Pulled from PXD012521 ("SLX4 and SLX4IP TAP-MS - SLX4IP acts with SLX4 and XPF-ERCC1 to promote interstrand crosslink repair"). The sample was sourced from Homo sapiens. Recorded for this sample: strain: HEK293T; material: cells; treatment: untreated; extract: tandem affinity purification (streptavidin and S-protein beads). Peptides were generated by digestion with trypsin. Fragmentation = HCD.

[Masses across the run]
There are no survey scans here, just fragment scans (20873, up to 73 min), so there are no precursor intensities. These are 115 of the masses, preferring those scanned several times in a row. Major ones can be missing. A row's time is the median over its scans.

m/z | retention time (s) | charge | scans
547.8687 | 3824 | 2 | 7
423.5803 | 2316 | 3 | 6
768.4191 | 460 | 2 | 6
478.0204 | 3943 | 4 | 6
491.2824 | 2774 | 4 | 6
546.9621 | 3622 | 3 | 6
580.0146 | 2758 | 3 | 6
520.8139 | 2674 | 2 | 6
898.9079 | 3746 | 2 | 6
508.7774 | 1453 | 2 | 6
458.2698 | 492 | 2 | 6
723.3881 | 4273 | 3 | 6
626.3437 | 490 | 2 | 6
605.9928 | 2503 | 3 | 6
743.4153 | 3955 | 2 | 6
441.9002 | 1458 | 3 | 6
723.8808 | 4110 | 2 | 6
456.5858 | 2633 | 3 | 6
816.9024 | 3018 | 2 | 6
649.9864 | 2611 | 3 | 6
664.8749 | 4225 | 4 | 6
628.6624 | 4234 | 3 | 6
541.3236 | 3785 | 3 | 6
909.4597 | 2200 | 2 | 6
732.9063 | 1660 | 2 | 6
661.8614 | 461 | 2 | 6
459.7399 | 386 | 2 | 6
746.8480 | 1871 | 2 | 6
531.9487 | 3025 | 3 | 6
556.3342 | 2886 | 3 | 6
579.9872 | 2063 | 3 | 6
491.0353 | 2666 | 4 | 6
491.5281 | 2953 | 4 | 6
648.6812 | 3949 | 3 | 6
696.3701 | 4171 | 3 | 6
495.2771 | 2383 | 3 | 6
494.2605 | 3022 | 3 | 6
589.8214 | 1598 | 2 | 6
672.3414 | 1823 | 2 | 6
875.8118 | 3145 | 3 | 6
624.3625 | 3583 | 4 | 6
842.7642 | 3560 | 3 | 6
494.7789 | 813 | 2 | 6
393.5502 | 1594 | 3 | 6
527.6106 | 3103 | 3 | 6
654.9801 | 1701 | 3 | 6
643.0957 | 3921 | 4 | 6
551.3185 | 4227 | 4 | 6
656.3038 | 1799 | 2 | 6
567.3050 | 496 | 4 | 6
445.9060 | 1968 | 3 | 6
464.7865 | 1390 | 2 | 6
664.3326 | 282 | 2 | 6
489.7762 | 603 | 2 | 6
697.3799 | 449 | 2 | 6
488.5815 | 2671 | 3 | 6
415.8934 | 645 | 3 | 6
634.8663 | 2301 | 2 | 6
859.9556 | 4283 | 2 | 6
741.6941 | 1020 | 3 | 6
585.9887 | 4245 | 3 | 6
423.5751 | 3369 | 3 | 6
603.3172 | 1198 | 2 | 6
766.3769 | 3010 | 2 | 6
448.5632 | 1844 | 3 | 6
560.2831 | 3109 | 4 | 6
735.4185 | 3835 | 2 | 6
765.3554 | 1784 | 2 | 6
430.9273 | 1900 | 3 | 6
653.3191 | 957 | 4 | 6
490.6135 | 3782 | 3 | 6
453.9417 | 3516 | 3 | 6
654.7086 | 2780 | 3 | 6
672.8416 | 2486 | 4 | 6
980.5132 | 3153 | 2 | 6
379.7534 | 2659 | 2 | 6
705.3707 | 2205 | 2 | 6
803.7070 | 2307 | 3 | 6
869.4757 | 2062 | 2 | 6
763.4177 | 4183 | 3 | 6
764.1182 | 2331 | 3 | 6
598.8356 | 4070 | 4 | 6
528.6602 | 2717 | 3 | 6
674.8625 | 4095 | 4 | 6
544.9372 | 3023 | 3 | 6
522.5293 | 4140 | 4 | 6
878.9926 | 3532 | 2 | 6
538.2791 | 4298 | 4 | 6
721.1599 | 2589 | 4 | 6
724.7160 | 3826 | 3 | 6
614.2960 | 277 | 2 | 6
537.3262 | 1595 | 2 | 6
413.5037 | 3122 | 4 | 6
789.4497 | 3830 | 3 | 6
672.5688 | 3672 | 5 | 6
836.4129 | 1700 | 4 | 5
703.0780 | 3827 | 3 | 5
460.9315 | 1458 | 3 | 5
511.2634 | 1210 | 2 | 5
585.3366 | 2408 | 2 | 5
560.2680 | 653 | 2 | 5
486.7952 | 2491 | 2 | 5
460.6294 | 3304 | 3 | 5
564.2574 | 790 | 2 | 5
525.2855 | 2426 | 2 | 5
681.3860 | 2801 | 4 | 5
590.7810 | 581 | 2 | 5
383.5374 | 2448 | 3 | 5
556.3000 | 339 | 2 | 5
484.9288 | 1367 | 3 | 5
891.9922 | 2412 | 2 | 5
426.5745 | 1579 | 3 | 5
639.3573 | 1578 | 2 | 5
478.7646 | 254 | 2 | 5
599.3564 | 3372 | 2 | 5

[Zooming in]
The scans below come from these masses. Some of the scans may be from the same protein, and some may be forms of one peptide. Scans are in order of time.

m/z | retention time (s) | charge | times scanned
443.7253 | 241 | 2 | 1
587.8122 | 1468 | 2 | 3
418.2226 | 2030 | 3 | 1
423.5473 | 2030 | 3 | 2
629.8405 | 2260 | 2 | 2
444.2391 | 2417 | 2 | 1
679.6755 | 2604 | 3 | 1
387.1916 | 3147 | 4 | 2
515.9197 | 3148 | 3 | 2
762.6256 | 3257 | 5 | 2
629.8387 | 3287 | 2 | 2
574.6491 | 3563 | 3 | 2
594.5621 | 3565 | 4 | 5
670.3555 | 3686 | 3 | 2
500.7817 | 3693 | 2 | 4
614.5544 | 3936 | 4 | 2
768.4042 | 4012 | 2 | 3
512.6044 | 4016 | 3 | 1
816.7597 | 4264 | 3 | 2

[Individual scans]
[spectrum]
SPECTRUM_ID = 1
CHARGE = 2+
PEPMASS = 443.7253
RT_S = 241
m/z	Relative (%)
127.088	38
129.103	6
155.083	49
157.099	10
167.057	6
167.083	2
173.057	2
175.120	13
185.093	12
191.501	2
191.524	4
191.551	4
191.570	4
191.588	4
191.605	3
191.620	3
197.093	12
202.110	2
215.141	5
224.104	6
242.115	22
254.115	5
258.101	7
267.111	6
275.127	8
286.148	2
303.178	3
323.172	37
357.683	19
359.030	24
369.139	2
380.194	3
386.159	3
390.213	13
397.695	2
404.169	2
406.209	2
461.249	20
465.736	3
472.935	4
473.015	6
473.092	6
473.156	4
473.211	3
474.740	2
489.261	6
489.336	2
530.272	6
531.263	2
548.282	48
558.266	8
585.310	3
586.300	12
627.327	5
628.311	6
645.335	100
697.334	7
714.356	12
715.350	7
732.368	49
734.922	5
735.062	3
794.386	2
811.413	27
Fragment assignments: a2+ (127.088), b2+ (155.083), PS-CO internal (157.099), PS-H2O internal (167.083), y1+ (175.120), PS internal (185.093), b3-H2O+ (224.104), b3+ (242.115), y2+ (303.178), y6++ (323.172), y7-H2O++ (357.683), y3+ (390.213), y8-H2O++ (406.209), y4+ (461.249), y5-H2O+ (530.272), y5+ (548.282), y6-H2O+ (627.327), y6-NH3+ (628.311), y6+ (645.335), y7-H2O+ (714.356), y7+ (732.368), y8-H2O+ (811.413)
Best candidate: GPSPSASQR
How sure: 99%
Source protein: Structure-specific endonuclease subunit SLX4 (SLX4, Q8IY92)

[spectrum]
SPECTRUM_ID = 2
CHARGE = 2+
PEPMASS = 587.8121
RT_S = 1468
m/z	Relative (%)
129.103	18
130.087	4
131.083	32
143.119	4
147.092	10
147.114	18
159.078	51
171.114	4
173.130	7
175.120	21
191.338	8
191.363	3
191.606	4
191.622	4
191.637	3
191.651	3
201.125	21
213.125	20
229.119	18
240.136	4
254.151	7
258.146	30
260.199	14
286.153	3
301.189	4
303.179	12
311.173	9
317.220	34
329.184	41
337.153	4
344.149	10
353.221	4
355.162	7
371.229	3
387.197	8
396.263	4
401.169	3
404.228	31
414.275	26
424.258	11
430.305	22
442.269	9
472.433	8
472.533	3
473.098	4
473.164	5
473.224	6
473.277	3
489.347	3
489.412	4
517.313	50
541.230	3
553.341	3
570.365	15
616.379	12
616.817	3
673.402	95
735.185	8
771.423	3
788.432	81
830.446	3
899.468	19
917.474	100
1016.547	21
Fragment assignments: a2+ (131.083), AV-CO internal (143.119), b2+ (159.078), AV internal (171.114), y1+ (175.120), VE-CO internal (201.125), VE internal (229.119), b3-H2O+ (240.136), b3+ (258.146), y2-NH3+ (286.153), y2+ (303.179), VED internal (344.149), GVLT internal (371.229), y3-NH3+ (387.197), VEDG internal (401.169), y3+ (404.228), VLTQ internal (442.269), y4+ (517.313), b6-H2O+ (541.230), y5+ (616.379), y6+ (673.402), y7+ (788.432), y8-H2O+ (899.468), y8+ (917.474), y9+ (1016.547)
Best candidate: SAVEDGVLTQR
How sure: 99%
Source protein: Structure-specific endonuclease subunit SLX4 (SLX4, Q8IY92)

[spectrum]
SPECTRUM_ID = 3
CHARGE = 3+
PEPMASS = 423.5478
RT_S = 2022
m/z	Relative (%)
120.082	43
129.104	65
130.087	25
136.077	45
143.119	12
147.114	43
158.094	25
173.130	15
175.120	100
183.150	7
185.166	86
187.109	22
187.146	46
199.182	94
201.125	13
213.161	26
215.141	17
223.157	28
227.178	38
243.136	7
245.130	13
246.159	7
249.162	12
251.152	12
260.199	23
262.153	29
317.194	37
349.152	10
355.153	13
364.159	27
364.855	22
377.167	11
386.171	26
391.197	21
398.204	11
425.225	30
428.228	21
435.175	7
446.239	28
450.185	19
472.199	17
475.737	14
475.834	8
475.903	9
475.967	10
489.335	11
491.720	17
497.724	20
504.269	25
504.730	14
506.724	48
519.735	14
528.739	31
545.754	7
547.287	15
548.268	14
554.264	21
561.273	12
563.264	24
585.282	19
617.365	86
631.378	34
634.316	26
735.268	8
Fragment assignments: y1-NH3+ (158.094), y1+ (175.120), a2+ (185.166), b2+ (213.161), y2+ (246.159), y3+ (317.194), y4-H2O+ (428.228), y8-NH3++ (435.175), y4+ (446.239), y9++ (472.199), y10-H2O++ (519.735), y10++ (528.739), y5+ (547.287), y11++ (585.282), y6+ (634.316)
Best candidate: VLLGDVSTEAAR + a calcium ion in place of two protons (+37.947 Da) (site open)
How sure: 90%
Source protein: Structure-specific endonuclease subunit SLX4 (SLX4, Q8IY92)

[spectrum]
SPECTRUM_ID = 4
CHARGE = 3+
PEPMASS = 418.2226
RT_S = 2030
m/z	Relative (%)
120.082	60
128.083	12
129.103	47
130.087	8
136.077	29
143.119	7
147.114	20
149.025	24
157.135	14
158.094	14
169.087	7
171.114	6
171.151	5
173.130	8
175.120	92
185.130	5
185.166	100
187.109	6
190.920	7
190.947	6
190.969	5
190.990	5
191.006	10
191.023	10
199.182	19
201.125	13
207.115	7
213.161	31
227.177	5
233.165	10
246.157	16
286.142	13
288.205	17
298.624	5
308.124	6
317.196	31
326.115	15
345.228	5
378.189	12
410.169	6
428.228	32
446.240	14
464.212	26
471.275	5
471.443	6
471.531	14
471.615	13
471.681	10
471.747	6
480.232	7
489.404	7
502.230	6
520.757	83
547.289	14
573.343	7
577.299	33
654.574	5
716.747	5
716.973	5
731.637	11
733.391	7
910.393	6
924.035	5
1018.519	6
Against scan 3, the neutral mass is about 15.98 Da lighter. Shared peaks include scan 3's b2+, y1+, y2+, y3+, y4+ and y5+. Shifted by that mass, divided by the ion's charge: scan 3's y9++ to 464.212, y10++ to 520.757, y11++ to 577.299.
Fragment assignments: LG-CO internal (143.119), y1-NH3+ (158.094), LG internal (171.114), y1+ (175.120), a2+ (185.166), VS internal (187.109), LL-CO internal (199.182), b2+ (213.161), LL internal (227.177), y2+ (246.157), LGD[Cation:Na] internal (308.124), y3+ (317.196), y4-H2O+ (428.228), y4+ (446.240), y9++ (464.212), y10++ (520.757), y5+ (547.289), y11++ (577.299), y7+ (733.391), y9-NH3+ (910.393)
Best candidate: VLLGDVSTEAAR, carrying a sodium ion in place of a proton (+21.982 Da) at an undetermined site
How sure: 90%
Source protein: Structure-specific endonuclease subunit SLX4 (SLX4, Q8IY92)

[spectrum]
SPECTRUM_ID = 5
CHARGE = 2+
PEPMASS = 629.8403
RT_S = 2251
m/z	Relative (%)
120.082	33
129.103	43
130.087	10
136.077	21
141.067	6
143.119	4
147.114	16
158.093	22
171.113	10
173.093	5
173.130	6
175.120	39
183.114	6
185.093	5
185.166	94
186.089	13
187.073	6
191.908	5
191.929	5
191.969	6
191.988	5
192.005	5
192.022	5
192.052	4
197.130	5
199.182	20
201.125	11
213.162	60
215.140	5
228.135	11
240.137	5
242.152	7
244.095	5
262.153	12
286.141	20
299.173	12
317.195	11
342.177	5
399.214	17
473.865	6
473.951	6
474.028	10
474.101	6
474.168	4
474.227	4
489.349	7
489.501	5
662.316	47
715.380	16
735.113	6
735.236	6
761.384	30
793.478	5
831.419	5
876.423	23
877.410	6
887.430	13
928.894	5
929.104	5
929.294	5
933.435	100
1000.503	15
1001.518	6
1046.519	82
Against scan 4, the neutral mass is about 6.02 Da heavier. Shared peaks include scan 4's b2+, y1+ and y3+.
Fragment assignments: LG-CO internal (143.119), y1-NH3+ (158.093), LG internal (171.113), y1+ (175.120), a2+ (185.166), b2+ (213.162), LGD internal (286.141), y3+ (317.195), y6+ (662.316), y7+ (761.384), y9+ (933.435), y10+ (1046.519)
Best candidate: VLLGDVS[Formyl]TEAAR
How sure: 65%
Lower-ranked matches: VLLGDVST[Formyl]EAAR 20%; something else 15%
Source protein: Structure-specific endonuclease subunit SLX4 (SLX4, Q8IY92)

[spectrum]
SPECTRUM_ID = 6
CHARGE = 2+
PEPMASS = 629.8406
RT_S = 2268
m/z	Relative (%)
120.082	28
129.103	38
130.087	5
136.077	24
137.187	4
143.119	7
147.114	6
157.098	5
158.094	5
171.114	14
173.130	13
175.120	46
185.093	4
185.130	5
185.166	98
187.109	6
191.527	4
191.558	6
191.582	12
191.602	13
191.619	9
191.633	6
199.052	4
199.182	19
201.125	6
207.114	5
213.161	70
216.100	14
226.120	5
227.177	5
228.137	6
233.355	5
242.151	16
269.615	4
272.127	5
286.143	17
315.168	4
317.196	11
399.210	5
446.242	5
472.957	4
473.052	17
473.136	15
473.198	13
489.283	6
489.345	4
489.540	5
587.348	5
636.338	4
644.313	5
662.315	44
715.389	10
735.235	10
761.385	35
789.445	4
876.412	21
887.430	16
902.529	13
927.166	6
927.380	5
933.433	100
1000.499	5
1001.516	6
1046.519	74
Relative to scan 4, the neutral mass is about 6.02 Da heavier. The peaks in common include scan 4's b2+, y1+, y3+ and y4+.
Fragment assignments: LG-CO internal (143.119), y1-NH3+ (158.094), LG internal (171.114), y1+ (175.120), a2+ (185.166), LL-CO internal (199.182), b2+ (213.161), LL internal (227.177), GDV internal (272.127), LGD internal (286.143), y3+ (317.196), y4+ (446.242), y6+ (662.315), y7+ (761.385), y8+ (876.412), y9+ (933.433), y10+ (1046.519)
Best candidate: VLLGDVS[Formyl]TEAAR
How sure: 70%
Lower-ranked matches: VLLGDVST[Formyl]EAAR 20%
Source protein: Structure-specific endonuclease subunit SLX4 (SLX4, Q8IY92)

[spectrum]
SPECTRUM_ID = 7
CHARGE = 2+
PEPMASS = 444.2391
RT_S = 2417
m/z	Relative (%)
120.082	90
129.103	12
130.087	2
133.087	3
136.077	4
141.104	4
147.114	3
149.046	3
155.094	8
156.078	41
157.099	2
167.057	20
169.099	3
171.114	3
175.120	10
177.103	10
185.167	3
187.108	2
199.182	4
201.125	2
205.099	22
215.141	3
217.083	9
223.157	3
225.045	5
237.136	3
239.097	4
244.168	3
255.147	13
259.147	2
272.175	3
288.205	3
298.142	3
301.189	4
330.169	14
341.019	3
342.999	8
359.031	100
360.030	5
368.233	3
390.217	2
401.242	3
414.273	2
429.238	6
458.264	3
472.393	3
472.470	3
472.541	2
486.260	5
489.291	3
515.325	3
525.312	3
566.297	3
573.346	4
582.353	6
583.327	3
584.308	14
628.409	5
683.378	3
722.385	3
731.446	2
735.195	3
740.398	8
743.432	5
Fragment assignments: immonium F (120.082), y1+ (156.078), a2+ (177.103), b2+ (205.099), y2-H2O+ (237.136), y2+ (255.147), SEL internal (330.169), y3+ (368.233), VSEL internal (429.238), y5-H2O+ (566.297), y5+ (584.308), y6+ (683.378), y7-H2O+ (722.385), y7+ (740.398)
Best candidate: FGVSELVH
How sure: 99%
Source protein: Structure-specific endonuclease subunit SLX4 (SLX4, Q8IY92)

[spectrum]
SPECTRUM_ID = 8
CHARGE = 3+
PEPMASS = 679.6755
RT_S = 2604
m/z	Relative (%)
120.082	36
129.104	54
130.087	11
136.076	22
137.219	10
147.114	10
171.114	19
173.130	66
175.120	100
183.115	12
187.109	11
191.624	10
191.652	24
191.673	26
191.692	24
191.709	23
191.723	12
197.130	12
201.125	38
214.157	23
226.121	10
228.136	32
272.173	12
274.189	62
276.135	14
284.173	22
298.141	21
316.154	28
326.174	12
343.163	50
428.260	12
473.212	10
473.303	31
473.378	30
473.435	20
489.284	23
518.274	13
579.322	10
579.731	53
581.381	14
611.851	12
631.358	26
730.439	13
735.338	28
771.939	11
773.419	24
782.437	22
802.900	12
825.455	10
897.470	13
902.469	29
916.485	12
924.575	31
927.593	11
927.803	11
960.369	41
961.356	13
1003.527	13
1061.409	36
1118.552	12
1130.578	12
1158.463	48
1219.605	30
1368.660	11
Fragment assignments: immonium F (120.082), y1-H2O+ (129.104), y1-NH3+ (130.087), immonium Y (136.076), y1+ (147.114), a2+ (173.130), b2-H2O+ (183.115), b2+ (201.125), y2+ (284.173), b3-H2O+ (298.141), b3+ (316.154), DVQ internal (343.163), y4+ (518.274), y5+ (631.358), y6+ (730.439), y14-H2O++ (802.900), y8+ (916.485), y9+ (1003.527), y10+ (1118.552), y11+ (1219.605)
Best candidate: LSDVQFQTDSGEVLYAHK
How sure: 99%
Source protein: Structure-specific endonuclease subunit SLX4 (SLX4, Q8IY92)

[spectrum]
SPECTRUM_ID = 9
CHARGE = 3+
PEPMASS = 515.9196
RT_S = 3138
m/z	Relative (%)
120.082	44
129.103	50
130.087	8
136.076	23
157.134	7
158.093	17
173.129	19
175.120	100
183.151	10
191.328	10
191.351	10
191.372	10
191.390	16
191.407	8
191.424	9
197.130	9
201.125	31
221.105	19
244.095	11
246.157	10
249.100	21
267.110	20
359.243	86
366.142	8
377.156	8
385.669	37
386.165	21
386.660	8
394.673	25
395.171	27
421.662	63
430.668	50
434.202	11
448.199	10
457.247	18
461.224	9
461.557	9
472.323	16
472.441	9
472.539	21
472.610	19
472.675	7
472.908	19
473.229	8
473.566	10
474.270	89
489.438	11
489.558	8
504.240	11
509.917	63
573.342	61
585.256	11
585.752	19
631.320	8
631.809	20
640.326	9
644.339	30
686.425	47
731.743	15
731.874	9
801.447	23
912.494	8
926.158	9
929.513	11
Fragment assignments: none made
Best candidate: no confident match

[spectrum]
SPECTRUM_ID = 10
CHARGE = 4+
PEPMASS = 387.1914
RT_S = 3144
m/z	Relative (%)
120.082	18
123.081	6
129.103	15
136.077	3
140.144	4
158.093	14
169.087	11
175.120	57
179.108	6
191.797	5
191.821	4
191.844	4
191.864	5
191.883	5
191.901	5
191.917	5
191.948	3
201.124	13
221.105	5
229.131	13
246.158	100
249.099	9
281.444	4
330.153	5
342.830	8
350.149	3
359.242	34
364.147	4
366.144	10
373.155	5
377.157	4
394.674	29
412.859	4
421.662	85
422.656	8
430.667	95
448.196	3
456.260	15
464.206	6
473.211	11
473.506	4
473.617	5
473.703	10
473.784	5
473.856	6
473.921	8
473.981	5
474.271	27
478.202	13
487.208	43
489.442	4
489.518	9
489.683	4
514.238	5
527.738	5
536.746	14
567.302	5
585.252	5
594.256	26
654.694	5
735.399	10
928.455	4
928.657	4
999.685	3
Fragment assignments: y1-NH3+ (158.093), y1+ (175.120), y2-NH3+ (229.131), y2+ (246.158), y3+ (359.242), b6-H2O++ (364.147), b6++ (373.155), b7-H2O++ (421.662), b7++ (430.667), y4-H2O+ (456.260), y4+ (474.271), b8-H2O++ (478.202), b8++ (487.208), b9-H2O++ (527.738), b9++ (536.746), b10-H2O++ (585.252), b10++ (594.256)
Best candidate: EHQALQDLVDLAR with a calcium ion in place of two protons (+37.947 Da); the site is not settled
How sure: 90%
Source protein: Structure-specific endonuclease subunit SLX4 (SLX4, Q8IY92)

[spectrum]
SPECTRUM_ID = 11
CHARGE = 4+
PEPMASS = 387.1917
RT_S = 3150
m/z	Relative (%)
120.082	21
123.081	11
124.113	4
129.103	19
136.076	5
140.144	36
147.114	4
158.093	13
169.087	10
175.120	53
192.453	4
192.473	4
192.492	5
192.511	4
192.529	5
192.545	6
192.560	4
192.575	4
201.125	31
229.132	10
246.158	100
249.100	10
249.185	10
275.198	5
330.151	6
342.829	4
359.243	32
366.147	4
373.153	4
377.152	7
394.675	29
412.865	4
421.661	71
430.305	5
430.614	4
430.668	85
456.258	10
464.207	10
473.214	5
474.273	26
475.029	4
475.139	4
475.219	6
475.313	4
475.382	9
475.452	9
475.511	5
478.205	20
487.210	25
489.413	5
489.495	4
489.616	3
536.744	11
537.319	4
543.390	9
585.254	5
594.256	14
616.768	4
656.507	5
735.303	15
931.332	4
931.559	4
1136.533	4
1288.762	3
The same precursor as scan 10 and at about the same time. Shared peaks include that scan's b7++, b8++, b9++, b10++, y1+, y2+, y3+ and y4+.
Fragment assignments: y1-NH3+ (158.093), y1+ (175.120), y2-NH3+ (229.132), y2+ (246.158), y3+ (359.243), b6++ (373.153), b7-H2O++ (421.661), b7++ (430.668), y4-H2O+ (456.258), y4+ (474.273), b8-H2O++ (478.205), b8++ (487.210), b9++ (536.744), b10-H2O++ (585.254), b10++ (594.256)
Best candidate: EHQALQDLVDLAR with a calcium ion in place of two protons (+37.947 Da) (unlocalised)
How sure: 90%
Source protein: Structure-specific endonuclease subunit SLX4 (SLX4, Q8IY92)

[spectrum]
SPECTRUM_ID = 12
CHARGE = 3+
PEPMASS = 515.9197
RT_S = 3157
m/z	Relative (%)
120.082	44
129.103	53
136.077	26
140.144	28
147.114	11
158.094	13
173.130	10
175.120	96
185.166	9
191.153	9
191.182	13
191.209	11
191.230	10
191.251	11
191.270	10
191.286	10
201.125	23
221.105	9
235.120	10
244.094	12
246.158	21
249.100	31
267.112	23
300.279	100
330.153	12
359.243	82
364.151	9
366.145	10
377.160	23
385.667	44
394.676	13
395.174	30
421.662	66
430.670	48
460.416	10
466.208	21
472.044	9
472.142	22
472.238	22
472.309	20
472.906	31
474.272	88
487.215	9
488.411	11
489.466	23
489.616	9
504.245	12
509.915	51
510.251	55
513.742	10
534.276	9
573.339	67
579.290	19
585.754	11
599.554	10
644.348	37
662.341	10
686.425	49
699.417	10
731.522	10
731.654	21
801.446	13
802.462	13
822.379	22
The same neutral mass as scan 11, in a different charge state and at about the same time. A modification may sit on another residue here, which would move the fragments between the two sites. Shared peaks include scan 11's b7++, b8++, y1+, y2+, y3+ and y4+.
Fragment assignments: y1-NH3+ (158.094), y1+ (175.120), y2+ (246.158), b2-H2O+ (249.100), b2+ (267.112), y3+ (359.243), b3-H2O+ (377.160), b3+ (395.174), b7-H2O++ (421.662), b7++ (430.670), b4+ (466.208), y12+++ (472.906), y4+ (474.272), b8++ (487.215), precursor-H2O+++ (509.915), precursor-NH3+++ (510.251), y5+ (573.339), b5+ (579.290), y6+ (686.425), y7-NH3+ (822.379)
Best candidate: EHQALQDLVDLAR and a calcium ion in place of two protons (+37.947 Da), position not fixed by the fragments
How sure: 90%
Source protein: Structure-specific endonuclease subunit SLX4 (SLX4, Q8IY92)

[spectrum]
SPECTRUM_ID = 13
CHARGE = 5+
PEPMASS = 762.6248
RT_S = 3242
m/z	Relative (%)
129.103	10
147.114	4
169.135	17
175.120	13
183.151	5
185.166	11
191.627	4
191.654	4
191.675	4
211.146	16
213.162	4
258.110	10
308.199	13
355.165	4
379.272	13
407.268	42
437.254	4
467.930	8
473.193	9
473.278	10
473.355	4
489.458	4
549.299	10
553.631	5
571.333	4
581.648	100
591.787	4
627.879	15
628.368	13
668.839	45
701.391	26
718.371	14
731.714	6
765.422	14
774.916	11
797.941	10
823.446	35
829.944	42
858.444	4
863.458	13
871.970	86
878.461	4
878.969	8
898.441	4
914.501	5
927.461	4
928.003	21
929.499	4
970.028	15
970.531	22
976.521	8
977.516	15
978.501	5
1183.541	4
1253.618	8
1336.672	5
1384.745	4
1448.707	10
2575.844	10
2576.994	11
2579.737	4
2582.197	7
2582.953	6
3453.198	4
Fragment assignments: y1+ (175.120), PL-CO internal (183.151), a2+ (185.166), PL internal (211.146), b2+ (213.162), QE internal (258.110), PPL internal (308.199), QEP internal (355.165), a4+ (379.272), b4+ (407.268), y14+++ (549.299), y15+++ (581.648), y11++ (668.839), y12++ (718.371), y13++ (774.916), y14++ (823.446), y7-H2O+ (858.444), y15-NH3++ (863.458), y15++ (871.970), y17++ (970.028), y17++ 13C (970.531), y11+ (1336.672)
Best candidate: LVPPLVPQRPAQGLM[Oxidation]QEPVPPLVPPEHSELSERR
How sure: 90%
Source protein: Structure-specific endonuclease subunit SLX4 (SLX4, Q8IY92)

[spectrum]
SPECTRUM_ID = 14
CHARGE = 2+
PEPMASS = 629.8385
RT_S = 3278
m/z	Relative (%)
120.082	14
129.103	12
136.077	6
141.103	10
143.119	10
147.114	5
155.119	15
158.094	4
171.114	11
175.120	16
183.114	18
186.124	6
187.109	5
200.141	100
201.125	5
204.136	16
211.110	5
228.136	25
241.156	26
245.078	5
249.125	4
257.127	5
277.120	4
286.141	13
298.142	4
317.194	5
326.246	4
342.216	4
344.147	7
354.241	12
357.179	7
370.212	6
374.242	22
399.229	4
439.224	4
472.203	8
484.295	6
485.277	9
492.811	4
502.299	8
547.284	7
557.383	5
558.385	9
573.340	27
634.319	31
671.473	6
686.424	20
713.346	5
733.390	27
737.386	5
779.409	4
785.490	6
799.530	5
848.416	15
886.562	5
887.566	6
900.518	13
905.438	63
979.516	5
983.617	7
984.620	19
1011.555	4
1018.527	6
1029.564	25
Compared with scan 4, this peptide measures about 6.02 Da heavier. Recurring here: that scan's y1+, y3+, y5+ and y7+.
Fragment assignments: y1-NH3+ (158.094), y1+ (175.120), b2+ (241.156), LGD internal (286.141), y3+ (317.194), a3+ (326.246), b3+ (354.241), LLGD internal (399.229), y5+ (547.284), y6+ (634.319), y7+ (733.390), y8+ (848.416), y9+ (905.438), y10+ (1018.527)
Best candidate: [Formyl]-VLLGDVSTEAAR
How sure: 85%
Lower-ranked matches: something else 15%
Source protein: Structure-specific endonuclease subunit SLX4 (SLX4, Q8IY92)

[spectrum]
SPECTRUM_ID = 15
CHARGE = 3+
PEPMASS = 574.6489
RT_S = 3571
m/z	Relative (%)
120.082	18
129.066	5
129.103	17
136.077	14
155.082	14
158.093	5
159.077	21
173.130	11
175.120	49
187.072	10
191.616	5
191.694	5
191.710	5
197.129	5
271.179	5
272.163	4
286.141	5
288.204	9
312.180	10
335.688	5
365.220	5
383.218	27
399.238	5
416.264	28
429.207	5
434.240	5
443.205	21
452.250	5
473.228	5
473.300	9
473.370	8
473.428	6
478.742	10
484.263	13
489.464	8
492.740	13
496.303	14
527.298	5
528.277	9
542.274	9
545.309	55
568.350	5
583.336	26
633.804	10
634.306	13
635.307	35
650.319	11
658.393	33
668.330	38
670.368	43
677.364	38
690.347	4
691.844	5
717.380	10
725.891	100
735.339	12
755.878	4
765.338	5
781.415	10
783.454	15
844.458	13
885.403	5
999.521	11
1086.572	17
Fragment assignments: PG internal (155.082), y1-NH3+ (158.093), b2+ (159.077), y1+ (175.120), b3+ (272.163), y2+ (312.180), y6++ (335.688), GLPP internal (365.220), y3+ (383.218), y14+++ (484.263), y4+ (496.303), y5+ (583.336), y6+ (670.368), y13++ (677.364), y14-NH3++ (717.380), y14++ (725.891), y7+ (783.454), y9+ (999.521), y10+ (1086.572)
Best candidate: TGLPPGLSSELSSLAHR
How sure: 99%
Source protein: Structure-specific endonuclease subunit SLX4 (SLX4, Q8IY92)

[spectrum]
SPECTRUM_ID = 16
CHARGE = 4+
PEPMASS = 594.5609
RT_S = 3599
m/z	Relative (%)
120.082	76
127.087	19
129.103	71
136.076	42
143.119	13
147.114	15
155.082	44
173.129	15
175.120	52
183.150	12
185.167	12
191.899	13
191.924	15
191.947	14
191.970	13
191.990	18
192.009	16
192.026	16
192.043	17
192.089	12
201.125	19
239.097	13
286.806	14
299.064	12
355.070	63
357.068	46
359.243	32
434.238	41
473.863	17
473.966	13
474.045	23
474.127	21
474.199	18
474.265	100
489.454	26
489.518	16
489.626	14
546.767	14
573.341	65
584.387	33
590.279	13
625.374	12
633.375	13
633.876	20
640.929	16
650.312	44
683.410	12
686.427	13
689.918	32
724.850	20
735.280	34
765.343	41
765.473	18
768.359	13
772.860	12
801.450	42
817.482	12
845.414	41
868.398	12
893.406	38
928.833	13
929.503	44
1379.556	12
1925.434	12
Against scan 11, the neutral mass is about 829.48 Da heavier. The peaks in common include scan 11's y1+, y3+ and y4+. Moved by the same mass, divided by the ion's charge: that scan's b7++ to 845.414 (b16++ here).
Fragment assignments: a2+ (127.087), b2+ (155.082), y1+ (175.120), y3+ (359.243), y4+ (474.265), y5+ (573.341), y6+ (686.427), y7+ (801.450), b16++ (845.414), y8+ (929.503)
Best candidate: GPSPSASQREHQALQDLVDLAR
How sure: 90%
Source protein: Structure-specific endonuclease subunit SLX4 (SLX4, Q8IY92)

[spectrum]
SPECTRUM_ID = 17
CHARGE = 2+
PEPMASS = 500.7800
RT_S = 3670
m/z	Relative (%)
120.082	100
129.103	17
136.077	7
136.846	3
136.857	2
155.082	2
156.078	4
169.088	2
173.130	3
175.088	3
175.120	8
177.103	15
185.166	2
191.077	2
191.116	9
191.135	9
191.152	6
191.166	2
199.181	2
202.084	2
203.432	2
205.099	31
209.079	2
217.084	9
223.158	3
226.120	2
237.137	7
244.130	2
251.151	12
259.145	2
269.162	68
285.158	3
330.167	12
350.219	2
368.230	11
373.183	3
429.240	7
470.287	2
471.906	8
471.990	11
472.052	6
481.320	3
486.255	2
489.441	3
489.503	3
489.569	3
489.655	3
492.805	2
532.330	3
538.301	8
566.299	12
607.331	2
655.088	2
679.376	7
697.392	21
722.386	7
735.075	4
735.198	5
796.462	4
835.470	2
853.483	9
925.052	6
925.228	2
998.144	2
Against scan 7, this peptide measures about 113.08 Da heavier. Shared peaks include scan 7's b2+. Moved by the same mass: scan 7's y1+ to 269.162 (y2+ here), y2+ to 368.230 (y3+ here), y3+ to 481.320 (y4+ here), y5+ to 697.392 (y6+ here), y6+ to 796.462 (y7+ here).
Fragment assignments: immonium F (120.082), a2+ (177.103), b2+ (205.099), SE internal (217.084), GVS-H2O internal (226.120), VH internal (237.137), GVS internal (244.130), y2-H2O+ (251.151), y2+ (269.162), SEL internal (330.167), y3-H2O+ (350.219), y3+ (368.230), VSEL internal (429.240), y4+ (481.320), y6-H2O+ (679.376), y6+ (697.392), y7+ (796.462), y8-H2O+ (835.470), y8+ (853.483)
Best candidate: FGVSELVHL
How sure: 99%
Source protein: Structure-specific endonuclease subunit SLX4 (SLX4, Q8IY92)

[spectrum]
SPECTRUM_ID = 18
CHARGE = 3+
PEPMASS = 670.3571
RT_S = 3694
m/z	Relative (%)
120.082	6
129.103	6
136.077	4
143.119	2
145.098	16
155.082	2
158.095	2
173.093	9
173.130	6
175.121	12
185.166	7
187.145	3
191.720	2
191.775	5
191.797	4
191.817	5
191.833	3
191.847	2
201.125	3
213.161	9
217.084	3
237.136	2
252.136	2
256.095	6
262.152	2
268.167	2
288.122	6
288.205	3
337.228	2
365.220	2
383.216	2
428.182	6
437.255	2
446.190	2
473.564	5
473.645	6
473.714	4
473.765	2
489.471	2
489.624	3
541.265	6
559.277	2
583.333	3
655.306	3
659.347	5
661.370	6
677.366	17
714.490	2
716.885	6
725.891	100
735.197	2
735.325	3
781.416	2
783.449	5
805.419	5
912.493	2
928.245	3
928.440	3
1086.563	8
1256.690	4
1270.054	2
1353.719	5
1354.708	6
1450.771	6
Against scan 15, this peptide measures about 287.12 Da heavier. Recurring here: that scan's y1+, y3+, y5+, y7+, y10+, y13++ and y14++. Moved by the same mass: scan 15's b3+ to 559.277 (b6+ here).
Fragment assignments: a2+ (145.098), b2-H2O+ (155.082), y1-NH3+ (158.095), b2+ (173.093), LS-CO internal (173.130), y1+ (175.121), LS internal (201.125), DT internal (217.084), PPG internal (252.136), GLP internal (268.167), b3+ (288.122), GLPP internal (365.220), y3+ (383.216), b5-H2O+ (428.182), b5+ (446.190), b6-H2O+ (541.265), b6+ (559.277), y5+ (583.333), y13++ (677.366), y14-H2O++ (716.885), y14++ (725.891), y7+ (783.449), y8+ (912.493), y10+ (1086.563), y13+ (1353.719), y14+ (1450.771)
Best candidate: TADTGLPPGLSSELSSLAHR
How sure: 99%
Source protein: Structure-specific endonuclease subunit SLX4 (SLX4, Q8IY92)

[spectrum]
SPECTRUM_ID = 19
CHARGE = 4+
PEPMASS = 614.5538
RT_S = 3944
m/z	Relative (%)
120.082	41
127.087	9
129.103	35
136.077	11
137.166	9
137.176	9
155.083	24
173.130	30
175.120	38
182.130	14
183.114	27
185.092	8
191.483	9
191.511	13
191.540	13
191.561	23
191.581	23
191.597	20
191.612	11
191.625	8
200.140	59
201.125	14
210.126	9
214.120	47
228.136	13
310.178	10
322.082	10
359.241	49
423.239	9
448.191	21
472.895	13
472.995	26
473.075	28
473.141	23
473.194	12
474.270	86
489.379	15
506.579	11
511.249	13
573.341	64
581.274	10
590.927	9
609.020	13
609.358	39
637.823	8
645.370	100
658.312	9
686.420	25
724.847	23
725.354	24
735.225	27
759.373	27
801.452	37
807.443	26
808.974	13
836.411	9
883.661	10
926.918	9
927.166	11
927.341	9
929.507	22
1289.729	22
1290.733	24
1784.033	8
Against scan 16, this peptide measures about 79.97 Da heavier. Recurring here: scan 16's b2+, y1+, y3+, y4+, y5+, y6+, y7+ and y8+.
Fragment assignments: a2+ (127.087), b2+ (155.083), y1+ (175.120), b3+ (322.082), y3+ (359.241), b12+++ (448.191), y4+ (474.270), y5+ (573.341), b13-H3PO4++ (658.312), y6+ (686.420), y7+ (801.452), b16-H3PO4++ (836.411), y8+ (929.507)
Best candidate: GPS[Phospho]PSASQREHQALQDLVDLAR
How sure: 90%
Source protein: Structure-specific endonuclease subunit SLX4 (SLX4, Q8IY92)

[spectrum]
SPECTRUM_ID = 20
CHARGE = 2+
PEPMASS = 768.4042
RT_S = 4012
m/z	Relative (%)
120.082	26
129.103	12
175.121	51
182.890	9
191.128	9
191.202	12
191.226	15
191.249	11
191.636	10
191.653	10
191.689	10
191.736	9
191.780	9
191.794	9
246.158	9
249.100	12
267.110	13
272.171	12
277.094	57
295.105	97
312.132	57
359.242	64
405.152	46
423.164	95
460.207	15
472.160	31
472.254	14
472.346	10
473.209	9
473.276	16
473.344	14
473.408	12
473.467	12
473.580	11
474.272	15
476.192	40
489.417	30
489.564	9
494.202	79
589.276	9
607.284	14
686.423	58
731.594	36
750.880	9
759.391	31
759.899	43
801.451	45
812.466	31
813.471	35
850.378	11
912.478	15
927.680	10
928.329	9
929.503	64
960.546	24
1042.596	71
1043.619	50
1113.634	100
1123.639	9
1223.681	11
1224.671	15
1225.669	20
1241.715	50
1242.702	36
Relative to scan 10, the neutral mass is about 9.94 Da lighter. The peaks in common include scan 10's y1+, y2+, y3+ and y4+. Moved by the same mass, divided by the ion's charge: scan 10's b10++ to 589.276.
Fragment assignments: y1+ (175.121), y2+ (246.158), a2+ (267.110), b2-H2O+ (277.094), b2+ (295.105), y3+ (359.242), b3-H2O+ (405.152), b3+ (423.164), y4+ (474.272), b4-H2O+ (476.192), b4+ (494.202), b10++ (589.276), b5+ (607.284), y6+ (686.423), precursor-H2O++ (759.391), precursor-H2O++ 13C (759.899), y7+ (801.451), b7+ (850.378), y8-NH3+ (912.478), y8+ (929.503), y9+ (1042.596), y10+ (1113.634), y11-H2O+ (1223.681), y11-NH3+ (1224.671), y11-NH3+ 13C (1225.669)
Best candidate: [Formyl]-EHQALQDLVDLAR
How sure: 85%
Lower-ranked matches: something else 15%
Source protein: Structure-specific endonuclease subunit SLX4 (SLX4, Q8IY92)

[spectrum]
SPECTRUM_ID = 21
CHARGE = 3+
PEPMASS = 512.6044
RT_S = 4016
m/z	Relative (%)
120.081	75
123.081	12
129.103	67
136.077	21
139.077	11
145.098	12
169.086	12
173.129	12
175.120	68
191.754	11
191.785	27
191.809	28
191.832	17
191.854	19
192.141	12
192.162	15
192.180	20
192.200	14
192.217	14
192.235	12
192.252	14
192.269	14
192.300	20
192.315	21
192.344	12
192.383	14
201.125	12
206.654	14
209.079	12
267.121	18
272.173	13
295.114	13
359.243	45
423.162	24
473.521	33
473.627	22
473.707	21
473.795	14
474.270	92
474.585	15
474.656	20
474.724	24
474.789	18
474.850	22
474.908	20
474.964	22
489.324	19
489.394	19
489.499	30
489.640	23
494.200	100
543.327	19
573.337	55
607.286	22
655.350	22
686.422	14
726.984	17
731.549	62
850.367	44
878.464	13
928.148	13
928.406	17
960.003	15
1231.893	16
The same neutral mass as scan 20, at another charge and at about the same time. Recurring here: scan 20's b3+, b4+, b5+, b7+, y1+, y3+, y4+ and y6+.
Fragment assignments: y1+ (175.120), y3+ (359.243), b3+ (423.162), y4+ (474.270), b4+ (494.200), y5+ (573.337), b5+ (607.286), y6+ (686.422), b7+ (850.367)
Best candidate: [Formyl]-EHQALQDLVDLAR
How sure: 80%
Lower-ranked matches: something else 20%
Source protein: Structure-specific endonuclease subunit SLX4 (SLX4, Q8IY92), if the peptide is right

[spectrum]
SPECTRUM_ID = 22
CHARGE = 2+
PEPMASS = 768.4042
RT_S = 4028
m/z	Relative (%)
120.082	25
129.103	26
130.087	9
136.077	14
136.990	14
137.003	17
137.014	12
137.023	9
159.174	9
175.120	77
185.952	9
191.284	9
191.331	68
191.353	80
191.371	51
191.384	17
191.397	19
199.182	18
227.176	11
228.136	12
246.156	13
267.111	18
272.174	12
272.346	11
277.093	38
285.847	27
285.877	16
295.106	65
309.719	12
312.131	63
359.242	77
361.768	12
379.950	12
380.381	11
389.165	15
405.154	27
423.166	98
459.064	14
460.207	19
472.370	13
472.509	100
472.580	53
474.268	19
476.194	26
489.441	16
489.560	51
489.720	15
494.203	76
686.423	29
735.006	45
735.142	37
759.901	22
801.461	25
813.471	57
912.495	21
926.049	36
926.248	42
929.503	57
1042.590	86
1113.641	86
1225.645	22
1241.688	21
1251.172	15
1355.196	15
The same precursor as scan 20 and at about the same time. Recurring here: scan 20's y2+, y3+, y4+, y6+, y7+, y8+, y9+ and y10+.
Fragment assignments: y1+ (175.120), y2+ (246.156), a2+ (267.111), b2-H2O+ (277.093), b2+ (295.106), y3+ (359.242), b3-H2O+ (405.154), b3+ (423.166), y4+ (474.268), b4-H2O+ (476.194), b4+ (494.203), y6+ (686.423), y7+ (801.461), y8-NH3+ (912.495), y8+ (929.503), y9+ (1042.590), y10+ (1113.641), y11+ (1241.688)
Best candidate: [Formyl]-EHQALQDLVDLAR
How sure: 85%
Lower-ranked matches: something else 15%
Source protein: Structure-specific endonuclease subunit SLX4 (SLX4, Q8IY92)

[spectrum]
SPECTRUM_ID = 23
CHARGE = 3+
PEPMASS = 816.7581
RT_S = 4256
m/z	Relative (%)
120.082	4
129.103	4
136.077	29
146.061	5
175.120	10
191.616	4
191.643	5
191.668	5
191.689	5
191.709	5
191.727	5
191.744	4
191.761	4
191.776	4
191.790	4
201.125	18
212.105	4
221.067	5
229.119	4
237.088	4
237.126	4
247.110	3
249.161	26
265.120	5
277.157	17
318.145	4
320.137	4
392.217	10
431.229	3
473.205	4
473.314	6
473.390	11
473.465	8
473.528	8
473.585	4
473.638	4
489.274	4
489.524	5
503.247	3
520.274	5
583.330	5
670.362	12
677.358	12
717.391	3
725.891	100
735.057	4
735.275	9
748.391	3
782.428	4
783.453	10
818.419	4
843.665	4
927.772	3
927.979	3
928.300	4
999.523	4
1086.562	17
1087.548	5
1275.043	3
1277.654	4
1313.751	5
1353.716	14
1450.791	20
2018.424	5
Against scan 18, the neutral mass is about 439.20 Da heavier. Shared peaks include that scan's y1+, y5+, y7+, y10+, y13+, y13++, y14+ and y14++.
Fragment assignments: immonium Y (136.077), y1+ (175.120), LS internal (201.125), YT-CO internal (237.126), YT-H2O internal (247.110), a2+ (249.161), YT internal (265.120), b2+ (277.157), y5+ (583.330), y6+ (670.362), y13++ (677.358), y14++ (725.891), y15++ (782.428), y7+ (783.453), y9+ (999.523), y10+ (1086.562), y13+ (1353.716), y14+ (1450.791)
Best candidate: YLYTADTGLPPGLSSELSSLAHR
How sure: 90%
Source protein: Structure-specific endonuclease subunit SLX4 (SLX4, Q8IY92)

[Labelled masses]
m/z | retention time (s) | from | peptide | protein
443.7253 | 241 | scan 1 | GPSPSASQR | SLX4
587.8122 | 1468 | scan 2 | SAVEDGVLTQR | SLX4
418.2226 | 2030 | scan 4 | VLLGDVSTEAAR + a sodium ion in place of a proton (+21.982 Da) (site open) | SLX4
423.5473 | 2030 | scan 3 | VLLGDVSTEAAR plus a calcium ion in place of two protons (+37.947 Da), site not determined | SLX4
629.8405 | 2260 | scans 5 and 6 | VLLGDVS[Formyl]TEAAR (site uncertain) | SLX4
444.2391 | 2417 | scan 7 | FGVSELVH | SLX4
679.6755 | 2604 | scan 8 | LSDVQFQTDSGEVLYAHK | SLX4
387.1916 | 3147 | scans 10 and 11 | EHQALQDLVDLAR and a calcium ion in place of two protons (+37.947 Da), position not fixed by the fragments | SLX4
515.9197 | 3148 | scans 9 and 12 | EHQALQDLVDLAR and a calcium ion in place of two protons (+37.947 Da), position not fixed by the fragments | SLX4
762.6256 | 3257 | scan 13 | LVPPLVPQRPAQGLM[Oxidation]QEPVPPLVPPEHSELSERR | SLX4
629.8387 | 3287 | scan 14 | [Formyl]-VLLGDVSTEAAR | SLX4
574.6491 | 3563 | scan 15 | TGLPPGLSSELSSLAHR | SLX4
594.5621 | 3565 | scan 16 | GPSPSASQREHQALQDLVDLAR | SLX4
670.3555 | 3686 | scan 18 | TADTGLPPGLSSELSSLAHR | SLX4
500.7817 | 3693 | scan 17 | FGVSELVHL | SLX4
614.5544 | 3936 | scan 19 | GPS[Phospho]PSASQREHQALQDLVDLAR | SLX4
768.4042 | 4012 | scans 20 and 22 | [Formyl]-EHQALQDLVDLAR | SLX4
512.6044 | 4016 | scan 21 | [Formyl]-EHQALQDLVDLAR (uncertain) | SLX4, if the peptide is right
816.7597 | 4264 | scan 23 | YLYTADTGLPPGLSSELSSLAHR | SLX4

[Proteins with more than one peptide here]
- Scans 1, 2, 3, 4, 5, 6, 7, 8, 10, 11, 12, 13, 14, 15, 16, 17, 18, 19, 20, 22 and 23: 12 peptides of Structure-specific endonuclease subunit SLX4 (SLX4, Q8IY92). These scans cover residues 550-583, 599-620, 690-707, 727-749 and 754-785 of its 1834 residues. Scan 21 may belong here too.